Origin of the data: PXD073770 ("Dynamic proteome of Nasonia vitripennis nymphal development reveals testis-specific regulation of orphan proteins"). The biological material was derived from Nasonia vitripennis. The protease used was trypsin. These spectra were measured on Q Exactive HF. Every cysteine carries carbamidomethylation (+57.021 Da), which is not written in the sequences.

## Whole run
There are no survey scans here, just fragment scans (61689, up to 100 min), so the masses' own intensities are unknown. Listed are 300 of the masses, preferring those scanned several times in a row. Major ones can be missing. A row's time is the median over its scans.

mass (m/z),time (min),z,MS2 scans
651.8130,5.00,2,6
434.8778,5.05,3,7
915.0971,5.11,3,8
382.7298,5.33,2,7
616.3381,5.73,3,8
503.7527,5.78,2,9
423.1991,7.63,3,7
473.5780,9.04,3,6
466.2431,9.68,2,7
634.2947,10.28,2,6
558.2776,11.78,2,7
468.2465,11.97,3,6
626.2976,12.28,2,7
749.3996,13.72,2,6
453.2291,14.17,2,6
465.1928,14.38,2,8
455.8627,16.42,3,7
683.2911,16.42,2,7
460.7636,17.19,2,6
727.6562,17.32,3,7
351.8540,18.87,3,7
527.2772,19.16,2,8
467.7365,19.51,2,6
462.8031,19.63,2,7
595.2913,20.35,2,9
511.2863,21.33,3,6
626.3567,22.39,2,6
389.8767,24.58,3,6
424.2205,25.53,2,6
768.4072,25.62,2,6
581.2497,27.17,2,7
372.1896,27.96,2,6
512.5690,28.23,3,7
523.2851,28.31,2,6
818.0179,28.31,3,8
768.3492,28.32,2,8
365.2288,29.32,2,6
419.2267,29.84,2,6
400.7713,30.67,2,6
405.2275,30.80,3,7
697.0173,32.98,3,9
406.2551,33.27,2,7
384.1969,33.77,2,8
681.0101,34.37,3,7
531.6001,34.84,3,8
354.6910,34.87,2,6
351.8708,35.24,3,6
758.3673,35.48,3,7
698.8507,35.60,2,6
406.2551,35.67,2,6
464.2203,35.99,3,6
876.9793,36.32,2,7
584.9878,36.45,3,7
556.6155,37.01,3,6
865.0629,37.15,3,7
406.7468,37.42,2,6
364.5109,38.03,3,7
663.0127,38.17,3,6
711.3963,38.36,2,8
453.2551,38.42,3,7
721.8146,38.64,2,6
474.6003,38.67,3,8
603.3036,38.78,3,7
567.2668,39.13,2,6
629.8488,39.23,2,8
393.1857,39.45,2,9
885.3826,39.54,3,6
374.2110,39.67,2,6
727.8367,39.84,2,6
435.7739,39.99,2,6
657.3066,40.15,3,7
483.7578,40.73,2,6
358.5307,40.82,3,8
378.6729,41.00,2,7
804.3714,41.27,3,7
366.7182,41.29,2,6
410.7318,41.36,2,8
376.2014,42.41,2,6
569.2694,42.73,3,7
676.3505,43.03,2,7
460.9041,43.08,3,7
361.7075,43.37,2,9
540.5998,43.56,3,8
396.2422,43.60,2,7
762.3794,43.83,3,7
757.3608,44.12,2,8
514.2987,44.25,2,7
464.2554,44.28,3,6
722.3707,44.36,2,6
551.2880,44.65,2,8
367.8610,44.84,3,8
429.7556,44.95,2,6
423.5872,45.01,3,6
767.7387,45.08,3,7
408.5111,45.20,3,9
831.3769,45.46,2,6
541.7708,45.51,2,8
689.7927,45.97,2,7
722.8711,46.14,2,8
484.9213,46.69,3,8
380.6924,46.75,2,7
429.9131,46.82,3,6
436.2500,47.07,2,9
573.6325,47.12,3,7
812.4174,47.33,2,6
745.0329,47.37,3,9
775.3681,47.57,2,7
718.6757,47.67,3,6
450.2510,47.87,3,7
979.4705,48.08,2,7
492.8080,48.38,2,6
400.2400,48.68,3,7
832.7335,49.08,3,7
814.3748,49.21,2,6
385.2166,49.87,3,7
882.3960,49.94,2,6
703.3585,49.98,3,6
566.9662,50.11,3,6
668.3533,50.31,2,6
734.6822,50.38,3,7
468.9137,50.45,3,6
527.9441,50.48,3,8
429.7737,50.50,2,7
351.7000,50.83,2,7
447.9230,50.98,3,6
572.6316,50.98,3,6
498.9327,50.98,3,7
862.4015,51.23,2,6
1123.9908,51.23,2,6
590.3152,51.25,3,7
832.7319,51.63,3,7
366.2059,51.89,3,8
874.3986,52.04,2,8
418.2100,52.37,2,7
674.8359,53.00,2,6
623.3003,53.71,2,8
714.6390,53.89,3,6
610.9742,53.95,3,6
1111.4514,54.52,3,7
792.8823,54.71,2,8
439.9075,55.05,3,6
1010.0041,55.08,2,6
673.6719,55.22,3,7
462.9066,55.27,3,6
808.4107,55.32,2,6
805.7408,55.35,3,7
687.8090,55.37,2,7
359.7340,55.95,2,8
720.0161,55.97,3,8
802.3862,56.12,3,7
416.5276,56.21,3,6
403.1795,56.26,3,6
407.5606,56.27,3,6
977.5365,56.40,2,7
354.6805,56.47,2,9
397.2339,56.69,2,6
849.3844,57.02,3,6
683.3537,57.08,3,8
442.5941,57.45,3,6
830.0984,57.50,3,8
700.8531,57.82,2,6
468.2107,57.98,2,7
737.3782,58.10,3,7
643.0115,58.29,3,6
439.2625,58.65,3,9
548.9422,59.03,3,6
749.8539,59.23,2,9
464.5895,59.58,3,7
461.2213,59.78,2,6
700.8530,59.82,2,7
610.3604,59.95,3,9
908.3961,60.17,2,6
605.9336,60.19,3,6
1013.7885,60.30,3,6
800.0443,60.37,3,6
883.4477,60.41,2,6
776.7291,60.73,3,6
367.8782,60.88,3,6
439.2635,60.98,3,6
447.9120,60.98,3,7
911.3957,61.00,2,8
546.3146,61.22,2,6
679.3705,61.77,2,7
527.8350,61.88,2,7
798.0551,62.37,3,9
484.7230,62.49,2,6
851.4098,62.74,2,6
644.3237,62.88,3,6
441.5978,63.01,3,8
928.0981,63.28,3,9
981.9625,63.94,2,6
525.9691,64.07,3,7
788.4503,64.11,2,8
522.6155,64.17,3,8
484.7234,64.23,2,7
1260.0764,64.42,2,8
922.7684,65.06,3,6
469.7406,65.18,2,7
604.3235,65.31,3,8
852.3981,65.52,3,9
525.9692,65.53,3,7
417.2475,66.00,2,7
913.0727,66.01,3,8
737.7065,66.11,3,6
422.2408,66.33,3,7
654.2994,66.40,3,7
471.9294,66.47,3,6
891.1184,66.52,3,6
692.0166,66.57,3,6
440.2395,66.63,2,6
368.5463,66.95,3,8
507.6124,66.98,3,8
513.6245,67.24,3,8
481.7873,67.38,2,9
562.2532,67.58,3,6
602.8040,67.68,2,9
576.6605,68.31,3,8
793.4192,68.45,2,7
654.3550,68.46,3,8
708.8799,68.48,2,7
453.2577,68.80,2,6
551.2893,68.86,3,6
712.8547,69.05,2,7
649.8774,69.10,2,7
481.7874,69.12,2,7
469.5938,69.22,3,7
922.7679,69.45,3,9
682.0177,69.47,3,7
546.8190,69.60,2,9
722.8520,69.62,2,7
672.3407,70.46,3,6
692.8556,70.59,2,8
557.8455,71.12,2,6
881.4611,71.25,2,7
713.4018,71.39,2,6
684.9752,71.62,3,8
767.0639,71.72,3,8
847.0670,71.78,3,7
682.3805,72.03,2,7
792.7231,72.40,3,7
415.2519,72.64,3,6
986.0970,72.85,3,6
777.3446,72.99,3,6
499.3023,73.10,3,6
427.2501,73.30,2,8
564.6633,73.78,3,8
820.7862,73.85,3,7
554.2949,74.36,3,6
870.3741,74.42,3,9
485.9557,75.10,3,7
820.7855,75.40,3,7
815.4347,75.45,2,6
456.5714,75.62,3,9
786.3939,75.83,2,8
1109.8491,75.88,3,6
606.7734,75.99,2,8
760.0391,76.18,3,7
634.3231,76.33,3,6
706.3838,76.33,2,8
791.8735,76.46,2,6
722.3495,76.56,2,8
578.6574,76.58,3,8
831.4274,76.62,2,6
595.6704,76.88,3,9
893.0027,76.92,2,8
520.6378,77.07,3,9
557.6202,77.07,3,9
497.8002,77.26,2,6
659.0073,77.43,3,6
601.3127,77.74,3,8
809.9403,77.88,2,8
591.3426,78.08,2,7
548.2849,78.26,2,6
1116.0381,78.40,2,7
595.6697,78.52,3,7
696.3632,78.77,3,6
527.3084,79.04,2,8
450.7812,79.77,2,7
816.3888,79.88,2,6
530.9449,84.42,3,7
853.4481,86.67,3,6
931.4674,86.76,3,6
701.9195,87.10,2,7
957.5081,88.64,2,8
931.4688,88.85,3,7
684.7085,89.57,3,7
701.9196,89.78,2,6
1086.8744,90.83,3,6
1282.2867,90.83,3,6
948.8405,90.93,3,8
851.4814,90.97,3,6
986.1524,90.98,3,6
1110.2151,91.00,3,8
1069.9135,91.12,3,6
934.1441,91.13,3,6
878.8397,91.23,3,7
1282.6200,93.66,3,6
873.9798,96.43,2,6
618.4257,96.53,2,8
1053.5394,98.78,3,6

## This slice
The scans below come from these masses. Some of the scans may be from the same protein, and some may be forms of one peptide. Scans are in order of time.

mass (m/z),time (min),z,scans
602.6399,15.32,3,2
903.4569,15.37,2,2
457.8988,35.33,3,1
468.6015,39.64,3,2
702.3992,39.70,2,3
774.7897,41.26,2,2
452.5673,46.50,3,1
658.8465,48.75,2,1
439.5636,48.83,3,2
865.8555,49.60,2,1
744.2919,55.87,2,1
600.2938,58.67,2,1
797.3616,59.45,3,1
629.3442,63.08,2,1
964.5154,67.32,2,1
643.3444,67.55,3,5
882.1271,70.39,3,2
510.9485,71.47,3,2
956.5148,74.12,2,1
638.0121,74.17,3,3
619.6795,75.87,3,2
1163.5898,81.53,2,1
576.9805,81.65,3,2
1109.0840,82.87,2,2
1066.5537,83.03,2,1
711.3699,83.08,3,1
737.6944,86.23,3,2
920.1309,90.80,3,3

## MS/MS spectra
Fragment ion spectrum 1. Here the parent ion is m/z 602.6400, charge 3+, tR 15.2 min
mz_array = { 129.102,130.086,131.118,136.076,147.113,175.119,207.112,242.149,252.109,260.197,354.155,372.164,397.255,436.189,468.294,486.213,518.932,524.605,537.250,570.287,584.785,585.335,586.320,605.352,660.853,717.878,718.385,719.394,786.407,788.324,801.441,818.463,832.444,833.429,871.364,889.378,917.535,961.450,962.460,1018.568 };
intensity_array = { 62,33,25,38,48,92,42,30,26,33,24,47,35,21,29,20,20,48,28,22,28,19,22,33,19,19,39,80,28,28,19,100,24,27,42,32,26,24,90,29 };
Call: AYHNSSQTVVNHAHLK
Confidence: confident, 99%
Peak annotations:
| m/z | ion |
|---|---|
| 129.102 | y_1-H2O |
| 130.086 | y_1-NH3 |
| 136.076 | immonium Y |
| 147.113 | y_1 |
| 207.112 | a_2 |
| 252.109 | int. HN |
| 260.197 | y_2 |
| 354.155 | b_3-H2O |
| 372.164 | b_3 |
| 397.255 | y_3 |
| 436.189 | b_8-H2O++ |
| 468.294 | y_4 |
| 486.213 | b_4 |
| 524.605 | y_14+++ |
| 605.352 | y_5 |
| 660.853 | y_12++ |
| 717.878 | y_13++ |
| 719.394 | y_6 |
| 786.407 | y_14++ |
| 788.324 | b_7 |
| 801.441 | y_7-NH3 |
| 818.463 | y_7 |
| 871.364 | b_8-H2O |
| 889.378 | b_8 |
| 917.535 | y_8 |
| 1018.568 | y_9 |

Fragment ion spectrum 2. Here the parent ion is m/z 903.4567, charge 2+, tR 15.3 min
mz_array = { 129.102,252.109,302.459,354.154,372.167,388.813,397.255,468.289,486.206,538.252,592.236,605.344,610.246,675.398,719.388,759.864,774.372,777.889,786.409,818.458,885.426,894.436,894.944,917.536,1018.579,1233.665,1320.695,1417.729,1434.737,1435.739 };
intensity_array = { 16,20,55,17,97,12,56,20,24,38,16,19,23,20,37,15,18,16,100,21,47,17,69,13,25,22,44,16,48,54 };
The same neutral mass as scan 1, in a different charge state and at about the same time. Shared peaks include scan 1's y_3, y_4, y_5, y_6, y_7, y_8, y_9 and y_14++.
Call: AYHNSSQTVVNHAHLK
Confidence: confident, 99%
Peak annotations:
| m/z | ion |
|---|---|
| 129.102 | y_1-H2O |
| 252.109 | int. HN |
| 354.154 | b_3-H2O |
| 372.167 | b_3 |
| 397.255 | y_3 |
| 468.289 | y_4 |
| 486.206 | b_4 |
| 605.344 | y_5 |
| 719.388 | y_6 |
| 777.889 | y_14-NH3++ |
| 786.409 | y_14++ |
| 818.458 | y_7 |
| 894.436 | precursor-H2O++ |
| 894.944 | precursor-NH3++ |
| 917.536 | y_8 |
| 1018.579 | y_9 |
| 1233.665 | y_11 |
| 1320.695 | y_12 |
| 1417.729 | y_13-NH3 |
| 1434.737 | y_13 |
| 1435.739 | y_13 13C |

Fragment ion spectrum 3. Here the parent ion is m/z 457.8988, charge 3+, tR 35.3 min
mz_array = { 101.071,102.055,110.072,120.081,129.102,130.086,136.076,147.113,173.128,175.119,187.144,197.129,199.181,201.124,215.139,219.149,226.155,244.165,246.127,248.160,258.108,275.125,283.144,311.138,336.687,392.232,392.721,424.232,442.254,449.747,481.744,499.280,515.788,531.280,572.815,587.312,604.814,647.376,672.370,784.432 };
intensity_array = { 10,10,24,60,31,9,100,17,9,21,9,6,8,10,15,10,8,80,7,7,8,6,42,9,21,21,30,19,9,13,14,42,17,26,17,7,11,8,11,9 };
Call: YFVDAGAM[Oxidation]AVRR
Confidence: probable, 90%
Peak annotations:
| m/z | ion |
|---|---|
| 120.081 | immonium F |
| 136.076 | immonium Y |
| 175.119 | y_1 |
| 283.144 | a_2 |
| 311.138 | b_2 |
| 392.232 | y_8-CH4SO++ |
| 424.232 | y_8++ |
| 449.747 | y_9-CH4SO++ |
| 481.744 | y_9++ |
| 499.280 | y_10-CH4SO++ |
| 531.280 | y_10++ |
| 572.815 | y_11-CH4SO++ |
| 604.814 | y_11++ |

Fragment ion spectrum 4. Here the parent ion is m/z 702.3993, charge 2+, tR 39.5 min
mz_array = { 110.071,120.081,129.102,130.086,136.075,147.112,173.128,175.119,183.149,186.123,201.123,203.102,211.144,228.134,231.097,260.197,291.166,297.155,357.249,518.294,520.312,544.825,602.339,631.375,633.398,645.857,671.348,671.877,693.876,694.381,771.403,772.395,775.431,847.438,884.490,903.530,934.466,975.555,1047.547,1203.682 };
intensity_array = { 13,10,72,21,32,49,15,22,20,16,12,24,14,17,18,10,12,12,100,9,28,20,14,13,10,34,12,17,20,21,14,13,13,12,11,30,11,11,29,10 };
Call: ISDGKGNVLYPIK
Confidence: confident, 99%
Peak annotations:
| m/z | ion |
|---|---|
| 129.102 | y_1-H2O |
| 130.086 | y_1-NH3 |
| 136.075 | immonium Y |
| 147.112 | y_1 |
| 173.128 | a_2 |
| 183.149 | int. PI-CO |
| 186.123 | int. GK |
| 201.123 | b_2 |
| 211.144 | int. PI |
| 260.197 | y_2 |
| 357.249 | y_3 |
| 520.312 | y_4 |
| 544.825 | y_10++ |
| 602.339 | y_11++ |
| 633.398 | y_5 |
| 645.857 | y_12++ |
| 693.876 | precursor-NH3++ |
| 694.381 | precursor-NH3++ 13C |
| 771.403 | b_8 |
| 884.490 | b_9 |
| 903.530 | y_8 |
| 1047.547 | b_10 |
| 1203.682 | y_11 |

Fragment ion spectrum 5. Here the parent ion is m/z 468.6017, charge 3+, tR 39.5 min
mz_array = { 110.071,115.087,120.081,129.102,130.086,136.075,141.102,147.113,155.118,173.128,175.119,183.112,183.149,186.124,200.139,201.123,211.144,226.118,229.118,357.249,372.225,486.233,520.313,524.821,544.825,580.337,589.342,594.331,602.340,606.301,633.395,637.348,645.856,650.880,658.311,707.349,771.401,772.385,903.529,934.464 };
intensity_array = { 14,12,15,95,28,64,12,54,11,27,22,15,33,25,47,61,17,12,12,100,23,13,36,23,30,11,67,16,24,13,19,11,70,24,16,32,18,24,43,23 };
The same neutral mass as scan 4, in a different charge state and at about the same time. The peaks in common include that scan's y_1, y_3, y_4, y_5, y_8, y_10++, y_11++ and y_12++.
Call: ISDGKGNVLYPIK
Confidence: confident, 99%
Peak annotations:
| m/z | ion |
|---|---|
| 129.102 | y_1-H2O |
| 130.086 | y_1-NH3 |
| 136.075 | immonium Y |
| 147.113 | y_1 |
| 173.128 | a_2 |
| 183.112 | b_2-H2O |
| 183.149 | int. PI-CO |
| 186.124 | int. GK |
| 201.123 | b_2 |
| 211.144 | int. PI |
| 357.249 | y_3 |
| 520.313 | y_4 |
| 544.825 | y_10++ |
| 602.340 | y_11++ |
| 633.395 | y_5 |
| 637.348 | y_12-NH3++ |
| 645.856 | y_12++ |
| 771.401 | b_8 |
| 903.529 | y_8 |

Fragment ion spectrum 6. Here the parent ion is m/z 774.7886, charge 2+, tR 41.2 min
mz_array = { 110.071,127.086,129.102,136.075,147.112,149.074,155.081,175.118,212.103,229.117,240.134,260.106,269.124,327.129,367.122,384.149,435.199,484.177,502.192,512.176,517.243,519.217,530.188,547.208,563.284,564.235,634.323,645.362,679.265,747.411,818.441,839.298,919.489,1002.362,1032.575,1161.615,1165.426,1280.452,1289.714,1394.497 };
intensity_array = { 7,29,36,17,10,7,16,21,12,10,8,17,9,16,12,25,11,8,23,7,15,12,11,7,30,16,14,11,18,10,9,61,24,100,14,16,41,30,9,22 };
Call: GPNDYYCDEMER
Confidence: confident, 99%
Peak annotations:
| m/z | ion |
|---|---|
| 127.086 | a_2 |
| 136.075 | immonium Y |
| 155.081 | b_2 |
| 175.118 | y_1 |
| 212.103 | int. PN |
| 269.124 | b_3 |
| 327.129 | int. PND |
| 367.122 | b_4-NH3 |
| 384.149 | b_4 |
| 435.199 | y_3 |
| 519.217 | a_5 |
| 530.188 | b_5-NH3 |
| 547.208 | b_5 |
| 564.235 | y_4 |
| 679.265 | y_5 |
| 839.298 | y_6 |
| 1002.362 | y_7 |
| 1165.426 | y_8 |
| 1280.452 | y_9 |
| 1394.497 | y_10 |
Looks chimeric with: MQKEITALAPSTMK, charge 2, m/z 774.91; its peaks: y_1 147.112, b_2 260.106, b_4 517.243, y_5 563.284, y_6 634.323, y_8 818.441, y_9 919.489, y_10 1032.575, y_11 1161.615, y_12 1289.714

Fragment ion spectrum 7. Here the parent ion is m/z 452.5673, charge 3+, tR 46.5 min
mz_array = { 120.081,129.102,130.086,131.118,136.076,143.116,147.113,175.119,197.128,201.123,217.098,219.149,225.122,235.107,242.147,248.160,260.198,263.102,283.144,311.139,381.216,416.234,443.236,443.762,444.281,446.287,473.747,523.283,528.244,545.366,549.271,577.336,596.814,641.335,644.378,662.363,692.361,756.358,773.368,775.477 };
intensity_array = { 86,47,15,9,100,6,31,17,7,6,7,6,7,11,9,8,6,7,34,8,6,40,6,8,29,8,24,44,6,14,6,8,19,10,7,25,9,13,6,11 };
Against scan 3, the neutral mass is about 15.99 Da lighter. Recurring here: that scan's b_2 and y_1. Moved by the same mass, divided by the ion's charge: scan 3's y_8++ to 416.234, y_9++ to 473.747, y_10++ to 523.283, y_11++ to 596.814.
Call: YFVDAGAMAVRR
Confidence: probable, 90%
Peak annotations:
| m/z | ion |
|---|---|
| 120.081 | immonium F |
| 136.076 | immonium Y |
| 175.119 | y_1 |
| 283.144 | a_2 |
| 311.139 | b_2 |
| 416.234 | y_8++ |
| 473.747 | y_9++ |
| 523.283 | y_10++ |
| 596.814 | y_11++ |

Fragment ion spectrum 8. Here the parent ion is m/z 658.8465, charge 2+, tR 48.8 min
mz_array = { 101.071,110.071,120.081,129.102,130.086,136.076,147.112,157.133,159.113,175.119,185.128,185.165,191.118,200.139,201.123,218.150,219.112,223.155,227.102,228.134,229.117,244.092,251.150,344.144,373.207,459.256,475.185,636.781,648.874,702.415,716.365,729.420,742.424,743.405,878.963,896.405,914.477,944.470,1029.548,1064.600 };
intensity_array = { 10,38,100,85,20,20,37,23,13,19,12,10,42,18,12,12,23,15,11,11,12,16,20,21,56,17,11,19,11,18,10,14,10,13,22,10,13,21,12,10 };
Call: IDDMIKLDPEK
Confidence: probable, 90%
Peak annotations:
| m/z | ion |
|---|---|
| 129.102 | y_1-H2O |
| 130.086 | y_1-NH3 |
| 147.112 | y_1 |
| 201.123 | a_2 |
| 229.117 | b_2 |
| 344.144 | b_3 |
| 373.207 | y_3 |
| 475.185 | b_4 |
| 716.365 | b_6 |
| 729.420 | y_6 |
| 944.470 | b_8 |

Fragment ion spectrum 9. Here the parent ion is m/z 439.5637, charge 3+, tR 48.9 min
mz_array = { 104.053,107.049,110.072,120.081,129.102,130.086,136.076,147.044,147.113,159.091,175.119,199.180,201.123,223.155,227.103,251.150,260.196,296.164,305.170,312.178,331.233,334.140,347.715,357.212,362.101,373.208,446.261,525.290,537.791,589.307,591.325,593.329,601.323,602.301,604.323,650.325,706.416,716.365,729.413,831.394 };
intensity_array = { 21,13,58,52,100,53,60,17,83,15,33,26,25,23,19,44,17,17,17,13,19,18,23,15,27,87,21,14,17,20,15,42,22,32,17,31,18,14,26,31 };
The same neutral mass as scan 8, in a different charge state and at about the same time. Recurring here: that scan's b_6, y_1, y_3 and y_6.
Call: IDDMIKLDPEK
Confidence: confident, 99%
Peak annotations:
| m/z | ion |
|---|---|
| 104.053 | immonium M |
| 129.102 | y_1-H2O |
| 130.086 | y_1-NH3 |
| 147.113 | y_1 |
| 201.123 | a_2 |
| 357.212 | int. KLD |
| 362.101 | int. DDM |
| 373.208 | y_3 |
| 601.323 | y_5 |
| 602.301 | y_10++ |
| 716.365 | b_6 |
| 729.413 | y_6 |
Looks chimeric with: HLTKEIFDALK, charge 3, m/z 438.92; its peaks: b_2 251.150, y_2 260.196, y_3 331.233, y_4 446.261, y_5 593.329, y_6 706.416

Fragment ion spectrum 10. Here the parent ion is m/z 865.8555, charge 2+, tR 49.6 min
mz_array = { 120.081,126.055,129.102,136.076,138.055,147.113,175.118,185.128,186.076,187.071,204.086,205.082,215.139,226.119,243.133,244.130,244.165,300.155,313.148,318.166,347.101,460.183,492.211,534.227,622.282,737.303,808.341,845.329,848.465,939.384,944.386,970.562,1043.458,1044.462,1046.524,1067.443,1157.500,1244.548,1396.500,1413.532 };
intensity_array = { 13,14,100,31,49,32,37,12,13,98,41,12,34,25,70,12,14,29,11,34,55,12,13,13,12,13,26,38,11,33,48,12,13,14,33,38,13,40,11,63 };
Call: DKSYQDAMQCGELEG
Confidence: confident, 99%
Peak annotations:
| m/z | ion |
|---|---|
| 136.076 | immonium Y |
| 187.071 | y_2-H2O |
| 205.082 | y_2 |
| 226.119 | b_2-H2O |
| 244.130 | b_2 |
| 300.155 | y_3-H2O |
| 313.148 | b_3-H2O |
| 318.166 | y_3 |
| 347.101 | int. CGE |
| 460.183 | int. CGEL |
| 534.227 | b_9++ |
| 622.282 | b_5 |
| 737.303 | b_6 |
| 808.341 | b_7 |
| 939.384 | b_8 |
| 1067.443 | b_9 |
| 1396.500 | b_12-NH3 |
| 1413.532 | b_12 |

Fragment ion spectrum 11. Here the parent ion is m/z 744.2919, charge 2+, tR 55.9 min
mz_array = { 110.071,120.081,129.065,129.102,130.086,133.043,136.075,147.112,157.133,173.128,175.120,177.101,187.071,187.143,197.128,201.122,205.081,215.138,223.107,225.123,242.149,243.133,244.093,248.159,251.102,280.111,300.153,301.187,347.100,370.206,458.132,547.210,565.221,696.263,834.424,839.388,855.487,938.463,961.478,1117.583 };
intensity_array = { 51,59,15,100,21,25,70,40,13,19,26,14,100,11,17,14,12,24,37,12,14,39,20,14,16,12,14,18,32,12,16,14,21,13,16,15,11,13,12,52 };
Compared with scan 10, the neutral mass is about 243.13 Da lighter. The peaks in common include that scan's y_2. Moved by the same mass: that scan's b_7 to 565.221 (b_5 here), b_8 to 696.263 (b_6 here).
Call: SYQDAMQCGELEG
Confidence: probable, 90%
Peak annotations:
| m/z | ion |
|---|---|
| 133.043 | immonium C(cam) |
| 136.075 | immonium Y |
| 187.071 | y_2-H2O |
| 205.081 | y_2 |
| 223.107 | a_2 |
| 251.102 | b_2 |
| 300.153 | y_3-H2O |
| 347.100 | int. CGE |
| 547.210 | b_5-H2O |
| 565.221 | b_5 |
| 696.263 | b_6 |

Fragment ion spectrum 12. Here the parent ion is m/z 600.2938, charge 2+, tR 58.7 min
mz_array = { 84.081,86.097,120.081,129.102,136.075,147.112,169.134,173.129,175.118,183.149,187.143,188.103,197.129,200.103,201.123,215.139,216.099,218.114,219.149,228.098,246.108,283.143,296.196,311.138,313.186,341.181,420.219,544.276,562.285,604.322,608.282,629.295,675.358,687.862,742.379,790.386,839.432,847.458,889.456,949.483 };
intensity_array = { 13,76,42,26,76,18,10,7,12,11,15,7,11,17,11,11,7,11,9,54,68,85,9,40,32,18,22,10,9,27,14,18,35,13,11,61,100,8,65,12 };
Call: YFVDAGAMAVR
Confidence: probable, 90%
Peak annotations:
| m/z | ion |
|---|---|
| 120.081 | immonium F |
| 136.075 | immonium Y |
| 175.118 | y_1 |
| 200.103 | int. AGA |
| 283.143 | a_2 |
| 311.138 | b_2 |
| 604.322 | y_6 |
| 675.358 | y_7 |
| 790.386 | y_8 |
| 889.456 | y_9 |
Looks chimeric with: SGTLPLSTYMK, charge 2, m/z 599.31; its peaks: y_1 147.112, b_3 246.108, y_5 629.295, y_6 742.379, y_7 839.432

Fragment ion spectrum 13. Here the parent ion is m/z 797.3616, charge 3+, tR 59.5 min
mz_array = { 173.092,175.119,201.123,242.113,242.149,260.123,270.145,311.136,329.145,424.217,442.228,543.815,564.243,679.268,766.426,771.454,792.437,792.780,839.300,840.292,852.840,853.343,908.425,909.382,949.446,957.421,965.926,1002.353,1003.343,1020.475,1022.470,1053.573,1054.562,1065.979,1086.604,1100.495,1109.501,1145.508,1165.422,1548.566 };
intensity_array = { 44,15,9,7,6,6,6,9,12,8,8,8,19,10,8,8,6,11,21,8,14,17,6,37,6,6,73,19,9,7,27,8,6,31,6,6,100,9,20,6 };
Relative to scan 6, this peptide measures about 841.50 Da heavier. Recurring here: scan 6's y_1, y_4, y_5, y_6, y_7 and y_8.
Call: TASSIILRGPNDYYCDEMER
Confidence: confident, 99%
Peak annotations:
| m/z | ion |
|---|---|
| 173.092 | b_2 |
| 175.119 | y_1 |
| 201.123 | int. SI |
| 242.113 | b_3-H2O |
| 260.123 | b_3 |
| 329.145 | b_4-H2O |
| 442.228 | b_5-H2O |
| 564.243 | y_4 |
| 679.268 | y_5 |
| 839.300 | y_6 |
| 852.840 | y_13++ |
| 853.343 | y_13++ 13C |
| 909.382 | y_14++ |
| 957.421 | y_15-NH3++ |
| 965.926 | y_15++ |
| 1002.353 | y_7 |
| 1022.470 | y_16++ |
| 1065.979 | y_17++ |
| 1100.495 | y_18-H2O++ |
| 1109.501 | y_18++ |
| 1165.422 | y_8 |
| 1548.566 | y_12 |

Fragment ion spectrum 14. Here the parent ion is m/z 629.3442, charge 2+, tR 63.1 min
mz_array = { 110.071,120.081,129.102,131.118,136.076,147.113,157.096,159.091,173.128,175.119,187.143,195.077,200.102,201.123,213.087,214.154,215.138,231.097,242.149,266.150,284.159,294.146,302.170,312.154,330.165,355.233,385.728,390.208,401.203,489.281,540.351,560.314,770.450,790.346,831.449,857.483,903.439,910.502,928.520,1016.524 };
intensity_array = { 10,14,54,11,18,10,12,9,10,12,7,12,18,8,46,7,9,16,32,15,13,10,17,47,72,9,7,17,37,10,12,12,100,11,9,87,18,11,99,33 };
Call: [Acetyl]-STVASPLAVGGTR
Confidence: confident, 99%
Peak annotations:
| m/z | ion |
|---|---|
| 129.102 | int. VG-CO |
| 157.096 | int. VG |
| 173.128 | int. TV-CO |
| 175.119 | y_1 |
| 201.123 | int. TV |
| 213.087 | b_2-H2O |
| 231.097 | b_2 |
| 302.170 | a_3 |
| 312.154 | b_3-H2O |
| 330.165 | b_3 |
| 385.728 | y_8++ |
| 390.208 | y_4 |
| 401.203 | b_4 |
| 489.281 | y_5 |
| 560.314 | y_6 |
| 770.450 | y_8 |
| 857.483 | y_9 |
| 910.502 | y_10-H2O |
| 928.520 | y_10 |

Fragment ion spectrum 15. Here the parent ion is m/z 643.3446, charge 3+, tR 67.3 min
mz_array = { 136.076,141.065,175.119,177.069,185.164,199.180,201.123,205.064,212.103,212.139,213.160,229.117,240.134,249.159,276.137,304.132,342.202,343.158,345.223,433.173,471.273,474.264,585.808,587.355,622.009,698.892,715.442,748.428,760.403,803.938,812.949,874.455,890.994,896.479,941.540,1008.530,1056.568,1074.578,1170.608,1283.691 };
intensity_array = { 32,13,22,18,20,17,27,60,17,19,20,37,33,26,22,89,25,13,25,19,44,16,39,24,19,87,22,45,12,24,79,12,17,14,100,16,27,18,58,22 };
Call: M[Oxidation]GVEVLINDPEKLEGIR
Confidence: confident, 99%
Peak annotations:
| m/z | ion |
|---|---|
| 141.065 | b_2-CH4SO |
| 175.119 | y_1 |
| 177.069 | a_2 |
| 185.164 | int. VL-CO |
| 201.123 | int. VE-CO |
| 205.064 | b_2 |
| 213.160 | int. VL |
| 229.117 | int. VE |
| 240.134 | b_3-CH4SO |
| 276.137 | a_3 |
| 304.132 | b_3 |
| 342.202 | int. EVL |
| 343.158 | int. IND |
| 345.223 | y_3 |
| 433.173 | b_4 |
| 471.273 | y_8++ |
| 474.264 | y_4 |
| 585.808 | y_10++ |
| 587.355 | y_5 |
| 622.009 | precursor-CH4SO+++ |
| 698.892 | y_12++ |
| 715.442 | y_6 |
| 748.428 | y_13++ |
| 803.938 | y_14-H2O++ |
| 812.949 | y_14++ |
| 890.994 | y_16++ |
| 941.540 | y_8 |
| 1056.568 | y_9 |
| 1170.608 | y_10 |
| 1283.691 | y_11 |

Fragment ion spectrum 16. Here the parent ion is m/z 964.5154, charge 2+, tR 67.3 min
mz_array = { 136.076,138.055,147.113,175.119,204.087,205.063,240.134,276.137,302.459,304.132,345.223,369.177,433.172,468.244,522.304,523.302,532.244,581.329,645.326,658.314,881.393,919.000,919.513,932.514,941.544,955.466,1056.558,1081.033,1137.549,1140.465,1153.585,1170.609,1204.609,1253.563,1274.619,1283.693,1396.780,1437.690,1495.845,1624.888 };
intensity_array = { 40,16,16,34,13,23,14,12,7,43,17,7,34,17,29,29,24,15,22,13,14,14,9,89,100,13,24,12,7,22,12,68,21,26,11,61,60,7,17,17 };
The same neutral mass as scan 15, in a different charge state and at about the same time. Recurring here: scan 15's b_3, b_4, y_1, y_3, y_8, y_9, y_10 and y_11.
Call: M[Oxidation]GVEVLINDPEKLEGIR
Confidence: confident, 99%
Peak annotations:
| m/z | ion |
|---|---|
| 175.119 | y_1 |
| 205.063 | b_2 |
| 240.134 | b_3-CH4SO |
| 276.137 | a_3 |
| 304.132 | b_3 |
| 345.223 | y_3 |
| 369.177 | b_4-CH4SO |
| 433.172 | b_4 |
| 468.244 | b_5-CH4SO |
| 532.244 | b_5 |
| 581.329 | b_6-CH4SO |
| 645.326 | b_6 |
| 932.514 | precursor-CH4SO++ |
| 941.544 | y_8 |
| 1056.558 | y_9 |
| 1153.585 | y_10-NH3 |
| 1170.609 | y_10 |
| 1283.693 | y_11 |
| 1396.780 | y_12 |
| 1495.845 | y_13 |
| 1624.888 | y_14 |

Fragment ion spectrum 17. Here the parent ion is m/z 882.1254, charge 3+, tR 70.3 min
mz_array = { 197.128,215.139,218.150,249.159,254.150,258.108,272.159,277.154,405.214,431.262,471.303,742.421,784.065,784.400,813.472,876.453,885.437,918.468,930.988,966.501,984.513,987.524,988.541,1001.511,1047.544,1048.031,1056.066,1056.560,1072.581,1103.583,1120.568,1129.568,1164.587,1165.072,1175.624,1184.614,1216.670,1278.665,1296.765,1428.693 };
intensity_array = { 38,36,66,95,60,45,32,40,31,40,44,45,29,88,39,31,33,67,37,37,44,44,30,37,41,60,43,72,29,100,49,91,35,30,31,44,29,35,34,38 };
Call: YIQEHLTVSVEELGKDCLVNVAK
Confidence: confident, 99%
Peak annotations:
| m/z | ion |
|---|---|
| 197.128 | int. LT-H2O |
| 215.139 | int. LT |
| 218.150 | y_2 |
| 249.159 | a_2 |
| 258.108 | int. QE |
| 277.154 | b_2 |
| 405.214 | b_3 |
| 431.262 | y_4 |
| 784.400 | b_6 |
| 876.453 | precursor-NH3+++ |
| 885.437 | b_7 |
| 918.468 | y_8 |
| 930.988 | y_17++ |
| 966.501 | b_8-H2O |
| 984.513 | b_8 |
| 987.524 | y_18++ |
| 1047.544 | y_19-NH3++ |
| 1056.066 | y_19++ |
| 1056.560 | y_19++ 13C |
| 1103.583 | y_10 |
| 1120.568 | y_20++ |
| 1164.587 | b_20++ |
| 1175.624 | y_21-H2O++ |
| 1184.614 | y_21++ |
| 1216.670 | y_11 |
| 1428.693 | b_12 |

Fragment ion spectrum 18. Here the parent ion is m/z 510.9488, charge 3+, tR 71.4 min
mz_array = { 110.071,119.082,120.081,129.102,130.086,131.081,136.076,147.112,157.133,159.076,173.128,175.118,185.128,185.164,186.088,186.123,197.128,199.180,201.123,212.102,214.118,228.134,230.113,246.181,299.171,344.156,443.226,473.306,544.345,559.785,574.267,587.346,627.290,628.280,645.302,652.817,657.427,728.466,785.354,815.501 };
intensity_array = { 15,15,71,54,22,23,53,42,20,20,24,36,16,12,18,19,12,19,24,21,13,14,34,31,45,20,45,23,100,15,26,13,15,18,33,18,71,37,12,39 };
Call: TQNVMAASAIANIVK
Confidence: confident, 99%
Peak annotations:
| m/z | ion |
|---|---|
| 129.102 | y_1-H2O |
| 130.086 | y_1-NH3 |
| 131.081 | int. AS-CO |
| 147.112 | y_1 |
| 157.133 | int. AI-CO |
| 159.076 | int. AS |
| 185.128 | int. AI |
| 186.088 | int. AN |
| 186.123 | int. NV-CO |
| 212.102 | b_2-H2O |
| 214.118 | int. NV |
| 228.134 | int. NI |
| 230.113 | b_2 |
| 246.181 | y_2 |
| 299.171 | int. IAN |
| 344.156 | b_3 |
| 443.226 | b_4 |
| 473.306 | y_4 |
| 544.345 | y_5 |
| 574.267 | b_5 |
| 627.290 | b_6-H2O |
| 628.280 | b_6-NH3 |
| 645.302 | b_6 |
| 657.427 | y_6 |
| 728.466 | y_7 |
| 785.354 | b_8-H2O |
| 815.501 | y_8 |

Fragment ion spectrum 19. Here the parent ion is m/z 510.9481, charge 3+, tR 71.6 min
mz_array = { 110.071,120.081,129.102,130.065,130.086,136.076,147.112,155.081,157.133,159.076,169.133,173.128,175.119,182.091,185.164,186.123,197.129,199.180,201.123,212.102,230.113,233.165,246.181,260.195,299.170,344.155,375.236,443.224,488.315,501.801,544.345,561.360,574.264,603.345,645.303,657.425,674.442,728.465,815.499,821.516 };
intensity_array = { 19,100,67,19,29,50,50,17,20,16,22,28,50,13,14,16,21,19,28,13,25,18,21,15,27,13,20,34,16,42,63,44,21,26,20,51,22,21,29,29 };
Same precursor as scan 18 and at about the same time. The peaks in common include that scan's b_5, b_6, y_1, y_2, y_5, y_6, y_7 and y_8.
Call: TQNVMAASAIANIVK
Confidence: confident, 99%
Peak annotations:
| m/z | ion |
|---|---|
| 129.102 | y_1-H2O |
| 130.086 | y_1-NH3 |
| 147.112 | y_1 |
| 212.102 | b_2-H2O |
| 230.113 | b_2 |
| 246.181 | y_2 |
| 299.170 | int. IAN |
| 344.155 | b_3 |
| 443.224 | b_4 |
| 544.345 | y_5 |
| 574.264 | b_5 |
| 645.303 | b_6 |
| 657.425 | y_6 |
| 728.465 | y_7 |
| 815.499 | y_8 |

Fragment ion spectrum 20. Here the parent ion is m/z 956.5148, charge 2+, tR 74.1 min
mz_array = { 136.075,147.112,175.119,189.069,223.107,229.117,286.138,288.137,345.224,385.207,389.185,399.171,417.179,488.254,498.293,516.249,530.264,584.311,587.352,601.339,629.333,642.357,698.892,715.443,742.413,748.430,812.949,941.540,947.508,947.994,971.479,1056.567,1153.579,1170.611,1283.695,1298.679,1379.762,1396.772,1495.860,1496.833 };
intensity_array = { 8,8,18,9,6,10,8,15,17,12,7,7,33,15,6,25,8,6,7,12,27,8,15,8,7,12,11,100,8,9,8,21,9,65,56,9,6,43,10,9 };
Compared with scan 15, the neutral mass is about 16.00 Da lighter. The peaks in common include scan 15's y_6, y_8, y_9, y_10, y_11, y_12++, y_13++ and y_14++. Shifted by that mass: that scan's b_2 to 189.069, b_3 to 288.137, b_4 to 417.179.
Call: MGVEVLINDPEKLEGIR
Confidence: confident, 99%
Peak annotations:
| m/z | ion |
|---|---|
| 175.119 | y_1 |
| 189.069 | b_2 |
| 229.117 | int. VE |
| 286.138 | int. GVE |
| 288.137 | b_3 |
| 345.224 | y_3 |
| 385.207 | int. GVEV |
| 389.185 | a_4 |
| 399.171 | b_4-H2O |
| 417.179 | b_4 |
| 488.254 | a_5 |
| 516.249 | b_5 |
| 587.352 | y_5 |
| 601.339 | a_6 |
| 629.333 | b_6 |
| 642.357 | y_11++ |
| 698.892 | y_12++ |
| 715.443 | y_6 |
| 742.413 | b_7 |
| 748.430 | y_13++ |
| 812.949 | y_14++ |
| 941.540 | y_8 |
| 947.508 | precursor-H2O++ |
| 947.994 | precursor-NH3++ |
| 971.479 | b_9 |
| 1056.567 | y_9 |
| 1153.579 | y_10-NH3 |
| 1170.611 | y_10 |
| 1283.695 | y_11 |
| 1379.762 | y_12-NH3 |
| 1396.772 | y_12 |
| 1495.860 | y_13 |

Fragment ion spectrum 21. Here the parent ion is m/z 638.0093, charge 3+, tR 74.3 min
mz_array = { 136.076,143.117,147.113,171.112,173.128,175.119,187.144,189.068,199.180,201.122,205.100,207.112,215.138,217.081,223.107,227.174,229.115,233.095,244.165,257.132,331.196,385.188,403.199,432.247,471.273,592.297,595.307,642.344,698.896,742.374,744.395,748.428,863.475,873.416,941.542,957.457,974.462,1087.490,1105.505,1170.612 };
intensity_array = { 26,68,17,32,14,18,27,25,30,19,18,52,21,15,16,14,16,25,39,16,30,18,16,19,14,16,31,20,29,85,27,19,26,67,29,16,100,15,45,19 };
Same neutral mass as scan 20, at another charge and at about the same time. The peaks in common include scan 20's b_2, y_1, y_8, y_10, y_11++, y_12++ and y_13++.
Call: MGVEVLINDPEKLEGIR
Confidence: probable, 90%
Peak annotations:
| m/z | ion |
|---|---|
| 175.119 | y_1 |
| 189.068 | b_2 |
| 471.273 | y_8++ |
| 642.344 | y_11++ |
| 698.896 | y_12++ |
| 748.428 | y_13++ |
| 941.542 | y_8 |
| 1170.612 | y_10 |

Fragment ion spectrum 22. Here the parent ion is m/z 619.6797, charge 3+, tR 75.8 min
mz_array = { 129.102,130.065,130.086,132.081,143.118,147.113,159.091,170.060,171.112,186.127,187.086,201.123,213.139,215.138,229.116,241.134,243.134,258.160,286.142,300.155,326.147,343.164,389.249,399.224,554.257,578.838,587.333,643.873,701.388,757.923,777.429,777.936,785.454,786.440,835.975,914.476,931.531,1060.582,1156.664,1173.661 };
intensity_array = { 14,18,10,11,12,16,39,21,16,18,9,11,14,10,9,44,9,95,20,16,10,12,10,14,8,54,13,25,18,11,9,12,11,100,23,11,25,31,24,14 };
Call: WVGLDLLEGTIRDNKK
Confidence: confident, 99%
Peak annotations:
| m/z | ion |
|---|---|
| 129.102 | y_1-H2O |
| 130.086 | y_1-NH3 |
| 143.118 | int. GL-CO |
| 147.113 | y_1 |
| 159.091 | immonium W |
| 171.112 | int. GL |
| 201.123 | int. LD-CO |
| 215.138 | int. TI |
| 229.116 | int. LD |
| 243.134 | int. LE |
| 258.160 | a_2 |
| 300.155 | int. LEG |
| 389.249 | y_3 |
| 399.224 | int. GLDL |
| 587.333 | y_10++ |
| 643.873 | y_11++ |
| 701.388 | y_12++ |
| 757.923 | y_13++ |
| 777.429 | y_14-H2O++ |
| 777.936 | y_14-H2O++ 13C |
| 786.440 | y_14++ |
| 835.975 | y_15++ |
| 931.531 | y_8 |
| 1060.582 | y_9 |
| 1173.661 | y_10 |

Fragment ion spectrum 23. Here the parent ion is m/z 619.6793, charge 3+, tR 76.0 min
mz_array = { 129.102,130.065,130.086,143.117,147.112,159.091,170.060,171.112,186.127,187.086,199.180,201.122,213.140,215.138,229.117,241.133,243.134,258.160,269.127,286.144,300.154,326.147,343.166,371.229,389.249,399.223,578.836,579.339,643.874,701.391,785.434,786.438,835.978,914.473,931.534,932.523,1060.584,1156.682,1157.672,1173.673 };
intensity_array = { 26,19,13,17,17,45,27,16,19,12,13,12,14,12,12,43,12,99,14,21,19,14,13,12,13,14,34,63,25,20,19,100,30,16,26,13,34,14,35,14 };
The same precursor as scan 22 and at about the same time. The peaks in common include that scan's y_3, y_8, y_9, y_10, y_11++, y_12++, y_14++ and y_15++.
Call: WVGLDLLEGTIRDNKK
Confidence: confident, 99%
Peak annotations:
| m/z | ion |
|---|---|
| 129.102 | y_1-H2O |
| 130.086 | y_1-NH3 |
| 143.117 | int. GL-CO |
| 147.112 | y_1 |
| 159.091 | immonium W |
| 171.112 | int. GL |
| 201.122 | int. LD-CO |
| 215.138 | int. TI |
| 229.117 | int. LD |
| 243.134 | int. LE |
| 258.160 | a_2 |
| 300.154 | int. LEG |
| 389.249 | y_3 |
| 399.223 | int. GLDL |
| 643.874 | y_11++ |
| 701.391 | y_12++ |
| 786.438 | y_14++ |
| 835.978 | y_15++ |
| 931.534 | y_8 |
| 1060.584 | y_9 |
| 1173.673 | y_10 |

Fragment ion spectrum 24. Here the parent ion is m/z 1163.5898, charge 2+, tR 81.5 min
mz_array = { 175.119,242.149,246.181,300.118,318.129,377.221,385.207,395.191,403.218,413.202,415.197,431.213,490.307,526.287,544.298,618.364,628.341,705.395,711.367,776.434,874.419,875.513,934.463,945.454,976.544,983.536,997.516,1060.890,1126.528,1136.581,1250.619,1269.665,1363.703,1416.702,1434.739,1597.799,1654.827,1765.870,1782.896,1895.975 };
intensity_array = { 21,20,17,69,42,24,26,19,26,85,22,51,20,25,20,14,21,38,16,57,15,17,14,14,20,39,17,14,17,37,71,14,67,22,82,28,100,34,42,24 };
Call: ESTIIQGYALNCTVASQLMVK
Confidence: confident, 99%
Peak annotations:
| m/z | ion |
|---|---|
| 242.149 | int. IQ |
| 246.181 | y_2 |
| 300.118 | b_3-H2O |
| 318.129 | b_3 |
| 377.221 | y_3 |
| 403.218 | a_4 |
| 413.202 | b_4-H2O |
| 431.213 | b_4 |
| 490.307 | y_4 |
| 526.287 | b_5-H2O |
| 544.298 | b_5 |
| 618.364 | y_5 |
| 705.395 | y_6 |
| 711.367 | b_7-H2O |
| 776.434 | y_7 |
| 874.419 | b_8-H2O |
| 875.513 | y_8 |
| 945.454 | b_9-H2O |
| 976.544 | y_9 |
| 1136.581 | y_10 |
| 1250.619 | y_11 |
| 1363.703 | y_12 |
| 1434.739 | y_13 |
| 1597.799 | y_14 |
| 1654.827 | y_15 |
| 1765.870 | y_16-NH3 |
| 1782.896 | y_16 |
| 1895.975 | y_17 |

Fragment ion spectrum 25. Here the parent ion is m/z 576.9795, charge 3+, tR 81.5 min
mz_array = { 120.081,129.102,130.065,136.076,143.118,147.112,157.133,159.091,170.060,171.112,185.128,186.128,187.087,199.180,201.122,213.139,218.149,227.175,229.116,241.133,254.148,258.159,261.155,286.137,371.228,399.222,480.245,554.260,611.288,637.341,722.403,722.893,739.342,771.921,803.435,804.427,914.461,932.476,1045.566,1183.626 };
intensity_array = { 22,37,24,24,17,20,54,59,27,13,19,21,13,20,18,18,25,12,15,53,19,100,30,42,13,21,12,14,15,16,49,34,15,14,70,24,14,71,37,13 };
Compared with scan 23, the neutral mass is about 128.10 Da lighter. Shared peaks include that scan's y_1. Moved by the same mass, divided by the ion's charge: scan 23's y_3 to 261.155 (y_2 here), y_8 to 803.435 (y_7 here), y_9 to 932.476 (y_8 here), y_10 to 1045.566 (y_9 here), y_12++ to 637.341 (y_11++ here).
Call: WVGLDLLEGTIRDNK
Confidence: confident, 99%
Peak annotations:
| m/z | ion |
|---|---|
| 129.102 | y_1-H2O |
| 143.118 | int. GL-CO |
| 147.112 | y_1 |
| 159.091 | immonium W |
| 171.112 | int. GL |
| 199.180 | int. LL-CO |
| 201.122 | int. LD-CO |
| 227.175 | int. LL |
| 229.116 | int. LD |
| 258.159 | a_2 |
| 261.155 | y_2 |
| 286.137 | int. GLD |
| 399.222 | int. GLDL |
| 637.341 | y_11++ |
| 771.921 | y_14++ |
| 803.435 | y_7 |
| 914.461 | y_8-H2O |
| 932.476 | y_8 |
| 1045.566 | y_9 |

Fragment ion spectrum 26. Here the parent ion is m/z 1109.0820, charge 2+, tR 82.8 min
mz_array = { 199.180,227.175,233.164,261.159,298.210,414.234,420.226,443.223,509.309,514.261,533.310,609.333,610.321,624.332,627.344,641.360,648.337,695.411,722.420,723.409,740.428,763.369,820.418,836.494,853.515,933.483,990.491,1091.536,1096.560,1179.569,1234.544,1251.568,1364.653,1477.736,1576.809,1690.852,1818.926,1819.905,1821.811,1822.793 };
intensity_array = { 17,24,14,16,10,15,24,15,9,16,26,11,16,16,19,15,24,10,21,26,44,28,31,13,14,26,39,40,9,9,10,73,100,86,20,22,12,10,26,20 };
Call: ILATGANVILCTGGIDDLCLK
Confidence: confident, 99%
Peak annotations:
| m/z | ion |
|---|---|
| 199.180 | a_2 |
| 227.175 | b_2 |
| 298.210 | b_3 |
| 420.226 | y_3 |
| 509.309 | b_6-H2O |
| 533.310 | y_4 |
| 624.332 | b_7-NH3 |
| 641.360 | b_7 |
| 648.337 | y_5 |
| 722.420 | b_8-H2O |
| 723.409 | b_8-NH3 |
| 740.428 | b_8 |
| 763.369 | y_6 |
| 836.494 | b_9-NH3 |
| 853.515 | b_9 |
| 990.491 | y_9 |
| 1091.536 | y_10 |
| 1234.544 | y_11-NH3 |
| 1251.568 | y_11 |
| 1364.653 | y_12 |
| 1477.736 | y_13 |
| 1576.809 | y_14 |
| 1690.852 | y_15 |

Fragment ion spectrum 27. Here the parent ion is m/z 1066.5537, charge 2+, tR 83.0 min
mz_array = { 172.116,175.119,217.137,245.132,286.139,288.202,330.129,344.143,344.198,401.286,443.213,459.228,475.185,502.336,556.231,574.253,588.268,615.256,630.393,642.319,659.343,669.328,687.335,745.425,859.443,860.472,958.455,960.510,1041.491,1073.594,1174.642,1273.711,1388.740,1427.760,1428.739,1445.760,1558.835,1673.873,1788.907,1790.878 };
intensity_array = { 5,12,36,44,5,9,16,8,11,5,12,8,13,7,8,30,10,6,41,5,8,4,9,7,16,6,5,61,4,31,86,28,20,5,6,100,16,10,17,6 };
Call: MLVDDIGDVTITNDGATILR
Confidence: confident, 99%
Peak annotations:
| m/z | ion |
|---|---|
| 175.119 | y_1 |
| 217.137 | a_2 |
| 245.132 | b_2 |
| 286.139 | int. DIG |
| 288.202 | y_2 |
| 330.129 | int. VDD |
| 344.143 | int. DDI |
| 344.198 | b_3 |
| 401.286 | y_3 |
| 443.213 | int. LVDD |
| 459.228 | b_4 |
| 502.336 | y_4 |
| 574.253 | b_5 |
| 630.393 | y_6 |
| 659.343 | a_6 |
| 669.328 | b_6-H2O |
| 687.335 | b_6 |
| 745.425 | y_7 |
| 958.455 | b_9 |
| 960.510 | y_9 |
| 1041.491 | b_10-H2O |
| 1073.594 | y_10 |
| 1174.642 | y_11 |
| 1273.711 | y_12 |
| 1388.740 | y_13 |
| 1427.760 | y_14-H2O |
| 1428.739 | y_14-NH3 |
| 1445.760 | y_14 |
| 1558.835 | y_15 |
| 1673.873 | y_16 |
| 1788.907 | y_17 |

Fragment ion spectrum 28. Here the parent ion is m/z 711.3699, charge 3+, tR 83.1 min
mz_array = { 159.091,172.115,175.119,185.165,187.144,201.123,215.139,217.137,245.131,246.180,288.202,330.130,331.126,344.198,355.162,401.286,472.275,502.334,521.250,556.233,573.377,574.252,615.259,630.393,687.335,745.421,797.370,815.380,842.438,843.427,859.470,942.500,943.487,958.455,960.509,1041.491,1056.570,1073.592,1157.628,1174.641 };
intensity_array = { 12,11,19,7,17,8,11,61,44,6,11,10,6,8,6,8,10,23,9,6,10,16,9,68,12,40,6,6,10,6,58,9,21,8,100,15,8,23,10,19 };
The same neutral mass as scan 27, in a different charge state and at about the same time. Shared peaks include that scan's y_2, y_3, y_4, y_6, y_7, y_9, y_10 and y_11.
Call: MLVDDIGDVTITNDGATILR
Confidence: confident, 99%
Peak annotations:
| m/z | ion |
|---|---|
| 175.119 | y_1 |
| 187.144 | int. TI-CO |
| 201.123 | int. VT |
| 215.139 | int. TI |
| 217.137 | a_2 |
| 245.131 | b_2 |
| 288.202 | y_2 |
| 330.130 | int. VDD |
| 331.126 | int. TND |
| 344.198 | b_3 |
| 401.286 | y_3 |
| 502.334 | y_4 |
| 574.252 | b_5 |
| 630.393 | y_6 |
| 687.335 | b_6 |
| 745.421 | y_7 |
| 842.438 | y_8-NH3 |
| 942.500 | y_9-H2O |
| 943.487 | y_9-NH3 |
| 958.455 | b_9 |
| 960.509 | y_9 |
| 1041.491 | b_10-H2O |
| 1056.570 | y_10-NH3 |
| 1073.592 | y_10 |
| 1174.641 | y_11 |

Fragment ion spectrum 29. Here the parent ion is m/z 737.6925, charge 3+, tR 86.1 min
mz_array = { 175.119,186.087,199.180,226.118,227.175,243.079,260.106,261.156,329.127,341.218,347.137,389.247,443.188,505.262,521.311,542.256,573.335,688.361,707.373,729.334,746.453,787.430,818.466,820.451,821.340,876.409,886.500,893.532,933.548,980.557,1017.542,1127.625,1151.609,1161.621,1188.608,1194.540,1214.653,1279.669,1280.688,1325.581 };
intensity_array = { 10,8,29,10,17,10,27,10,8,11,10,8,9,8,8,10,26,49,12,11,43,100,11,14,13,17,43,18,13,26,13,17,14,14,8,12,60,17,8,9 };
Call: IINADSDFFGNMVVDAANAVK
Confidence: probable, 90%
Peak annotations:
| m/z | ion |
|---|---|
| 186.087 | int. NA |
| 199.180 | a_2 |
| 227.175 | b_2 |
| 341.218 | b_3 |
| 573.335 | y_6 |
| 688.361 | y_7 |
| 729.334 | b_7 |
| 787.430 | y_8 |
| 876.409 | b_8 |
| 886.500 | y_9 |
| 1017.542 | y_10 |
| 1188.608 | y_12 |
| 1194.540 | b_11 |
| 1325.581 | b_12 |
Looks chimeric with: VPGASMILADLFNK, charge 2, m/z 738.40; its peaks: y_2 261.156, y_4 521.311, y_6 707.373, y_7 820.451, y_10 1151.609, y_12 1279.669

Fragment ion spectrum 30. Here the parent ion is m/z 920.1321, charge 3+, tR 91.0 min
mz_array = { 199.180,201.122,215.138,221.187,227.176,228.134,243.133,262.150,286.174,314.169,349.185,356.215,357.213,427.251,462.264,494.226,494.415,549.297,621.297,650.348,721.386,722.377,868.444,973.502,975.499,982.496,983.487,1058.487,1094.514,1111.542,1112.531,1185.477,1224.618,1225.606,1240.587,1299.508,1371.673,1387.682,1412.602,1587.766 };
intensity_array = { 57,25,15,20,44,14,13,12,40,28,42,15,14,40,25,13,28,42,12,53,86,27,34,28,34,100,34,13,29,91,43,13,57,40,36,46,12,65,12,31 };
Call: SVVAGGGCVEAALSIYLENFATSLSSR
Confidence: confident, 99%
Peak annotations:
| m/z | ion |
|---|---|
| 201.122 | int. LS |
| 215.138 | int. LE-CO |
| 228.134 | int. VAG |
| 243.133 | int. LE |
| 262.150 | y_2 |
| 286.174 | b_3 |
| 349.185 | y_3 |
| 357.213 | b_4 |
| 462.264 | y_4 |
| 549.297 | y_5 |
| 650.348 | y_6 |
| 721.386 | y_7 |
| 868.444 | y_8 |
| 982.496 | y_9 |
| 1058.487 | b_12 |
| 1094.514 | y_10-NH3 |
| 1111.542 | y_10 |
| 1224.618 | y_11 |
| 1240.587 | b_14-H2O |
| 1371.673 | b_15 |
| 1387.682 | y_12 |

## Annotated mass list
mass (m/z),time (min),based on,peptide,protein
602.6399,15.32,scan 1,AYHNSSQTVVNHAHLK,T-complex protein 1 subunit alpha (A0A7M7G490)
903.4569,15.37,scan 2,AYHNSSQTVVNHAHLK,T-complex protein 1 subunit alpha (A0A7M7G490)
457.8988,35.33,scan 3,YFVDAGAM[Oxidation]AVRR,T-complex protein 1 subunit alpha (A0A7M7G490)
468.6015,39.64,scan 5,ISDGKGNVLYPIK,T-complex protein 1 subunit alpha (A0A7M7G490)
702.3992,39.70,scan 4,ISDGKGNVLYPIK,T-complex protein 1 subunit alpha (A0A7M7G490)
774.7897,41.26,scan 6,GPNDYYCDEMER,T-complex protein 1 subunit alpha (A0A7M7G490)
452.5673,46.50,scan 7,YFVDAGAMAVRR,T-complex protein 1 subunit alpha (A0A7M7G490)
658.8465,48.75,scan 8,IDDMIKLDPEK,T-complex protein 1 subunit alpha (A0A7M7G490)
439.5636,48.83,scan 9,IDDMIKLDPEK,T-complex protein 1 subunit alpha (A0A7M7G490)
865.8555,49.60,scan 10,DKSYQDAMQCGELEG,T-complex protein 1 subunit alpha (A0A7M7G490)
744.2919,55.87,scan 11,SYQDAMQCGELEG,T-complex protein 1 subunit alpha (A0A7M7G490)
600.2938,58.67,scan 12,YFVDAGAMAVR,T-complex protein 1 subunit alpha (A0A7M7G490)
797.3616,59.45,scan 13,TASSIILRGPNDYYCDEMER,T-complex protein 1 subunit alpha (A0A7M7G490)
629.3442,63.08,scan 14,[Acetyl]-STVASPLAVGGTR,T-complex protein 1 subunit alpha (A0A7M7G490)
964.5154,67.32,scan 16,M[Oxidation]GVEVLINDPEKLEGIR,T-complex protein 1 subunit alpha (A0A7M7G490)
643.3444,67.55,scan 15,M[Oxidation]GVEVLINDPEKLEGIR,T-complex protein 1 subunit alpha (A0A7M7G490)
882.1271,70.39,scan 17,YIQEHLTVSVEELGKDCLVNVAK,T-complex protein 1 subunit alpha (A0A7M7G490)
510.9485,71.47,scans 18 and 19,TQNVMAASAIANIVK,T-complex protein 1 subunit alpha (A0A7M7G490)
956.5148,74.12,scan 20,MGVEVLINDPEKLEGIR,T-complex protein 1 subunit alpha (A0A7M7G490)
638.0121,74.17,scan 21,MGVEVLINDPEKLEGIR,T-complex protein 1 subunit alpha (A0A7M7G490)
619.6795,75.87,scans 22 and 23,WVGLDLLEGTIRDNKK,T-complex protein 1 subunit alpha (A0A7M7G490)
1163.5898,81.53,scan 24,ESTIIQGYALNCTVASQLMVK,T-complex protein 1 subunit alpha (A0A7M7G490)
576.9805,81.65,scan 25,WVGLDLLEGTIRDNK,T-complex protein 1 subunit alpha (A0A7M7G490)
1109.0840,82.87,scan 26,ILATGANVILCTGGIDDLCLK,T-complex protein 1 subunit alpha (A0A7M7G490)
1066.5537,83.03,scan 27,MLVDDIGDVTITNDGATILR,T-complex protein 1 subunit alpha (A0A7M7G490)
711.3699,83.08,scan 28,MLVDDIGDVTITNDGATILR,T-complex protein 1 subunit alpha (A0A7M7G490)
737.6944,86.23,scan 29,IINADSDFFGNMVVDAANAVK,T-complex protein 1 subunit alpha (A0A7M7G490)
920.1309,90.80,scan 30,SVVAGGGCVEAALSIYLENFATSLSSR,T-complex protein 1 subunit alpha (A0A7M7G490)

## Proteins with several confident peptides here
- Scans 1, 2, 3, 4, 5, 6, 7, 8, 9, 10, 11, 12, 13, 14, 15, 16, 17, 18, 19, 20, 21, 22, 23, 24, 25, 26, 27, 28, 29 and 30: 20 peptides of T-complex protein 1 subunit alpha (100115577, A0A7M7G490). These scans cover residues 2-14, 22-36, 47-66, 134-156, 163-196, 210-230, 251-267, 281-313, 374-393, 410-436, 472-503, 530-540 and 543-557 of its 557 residues.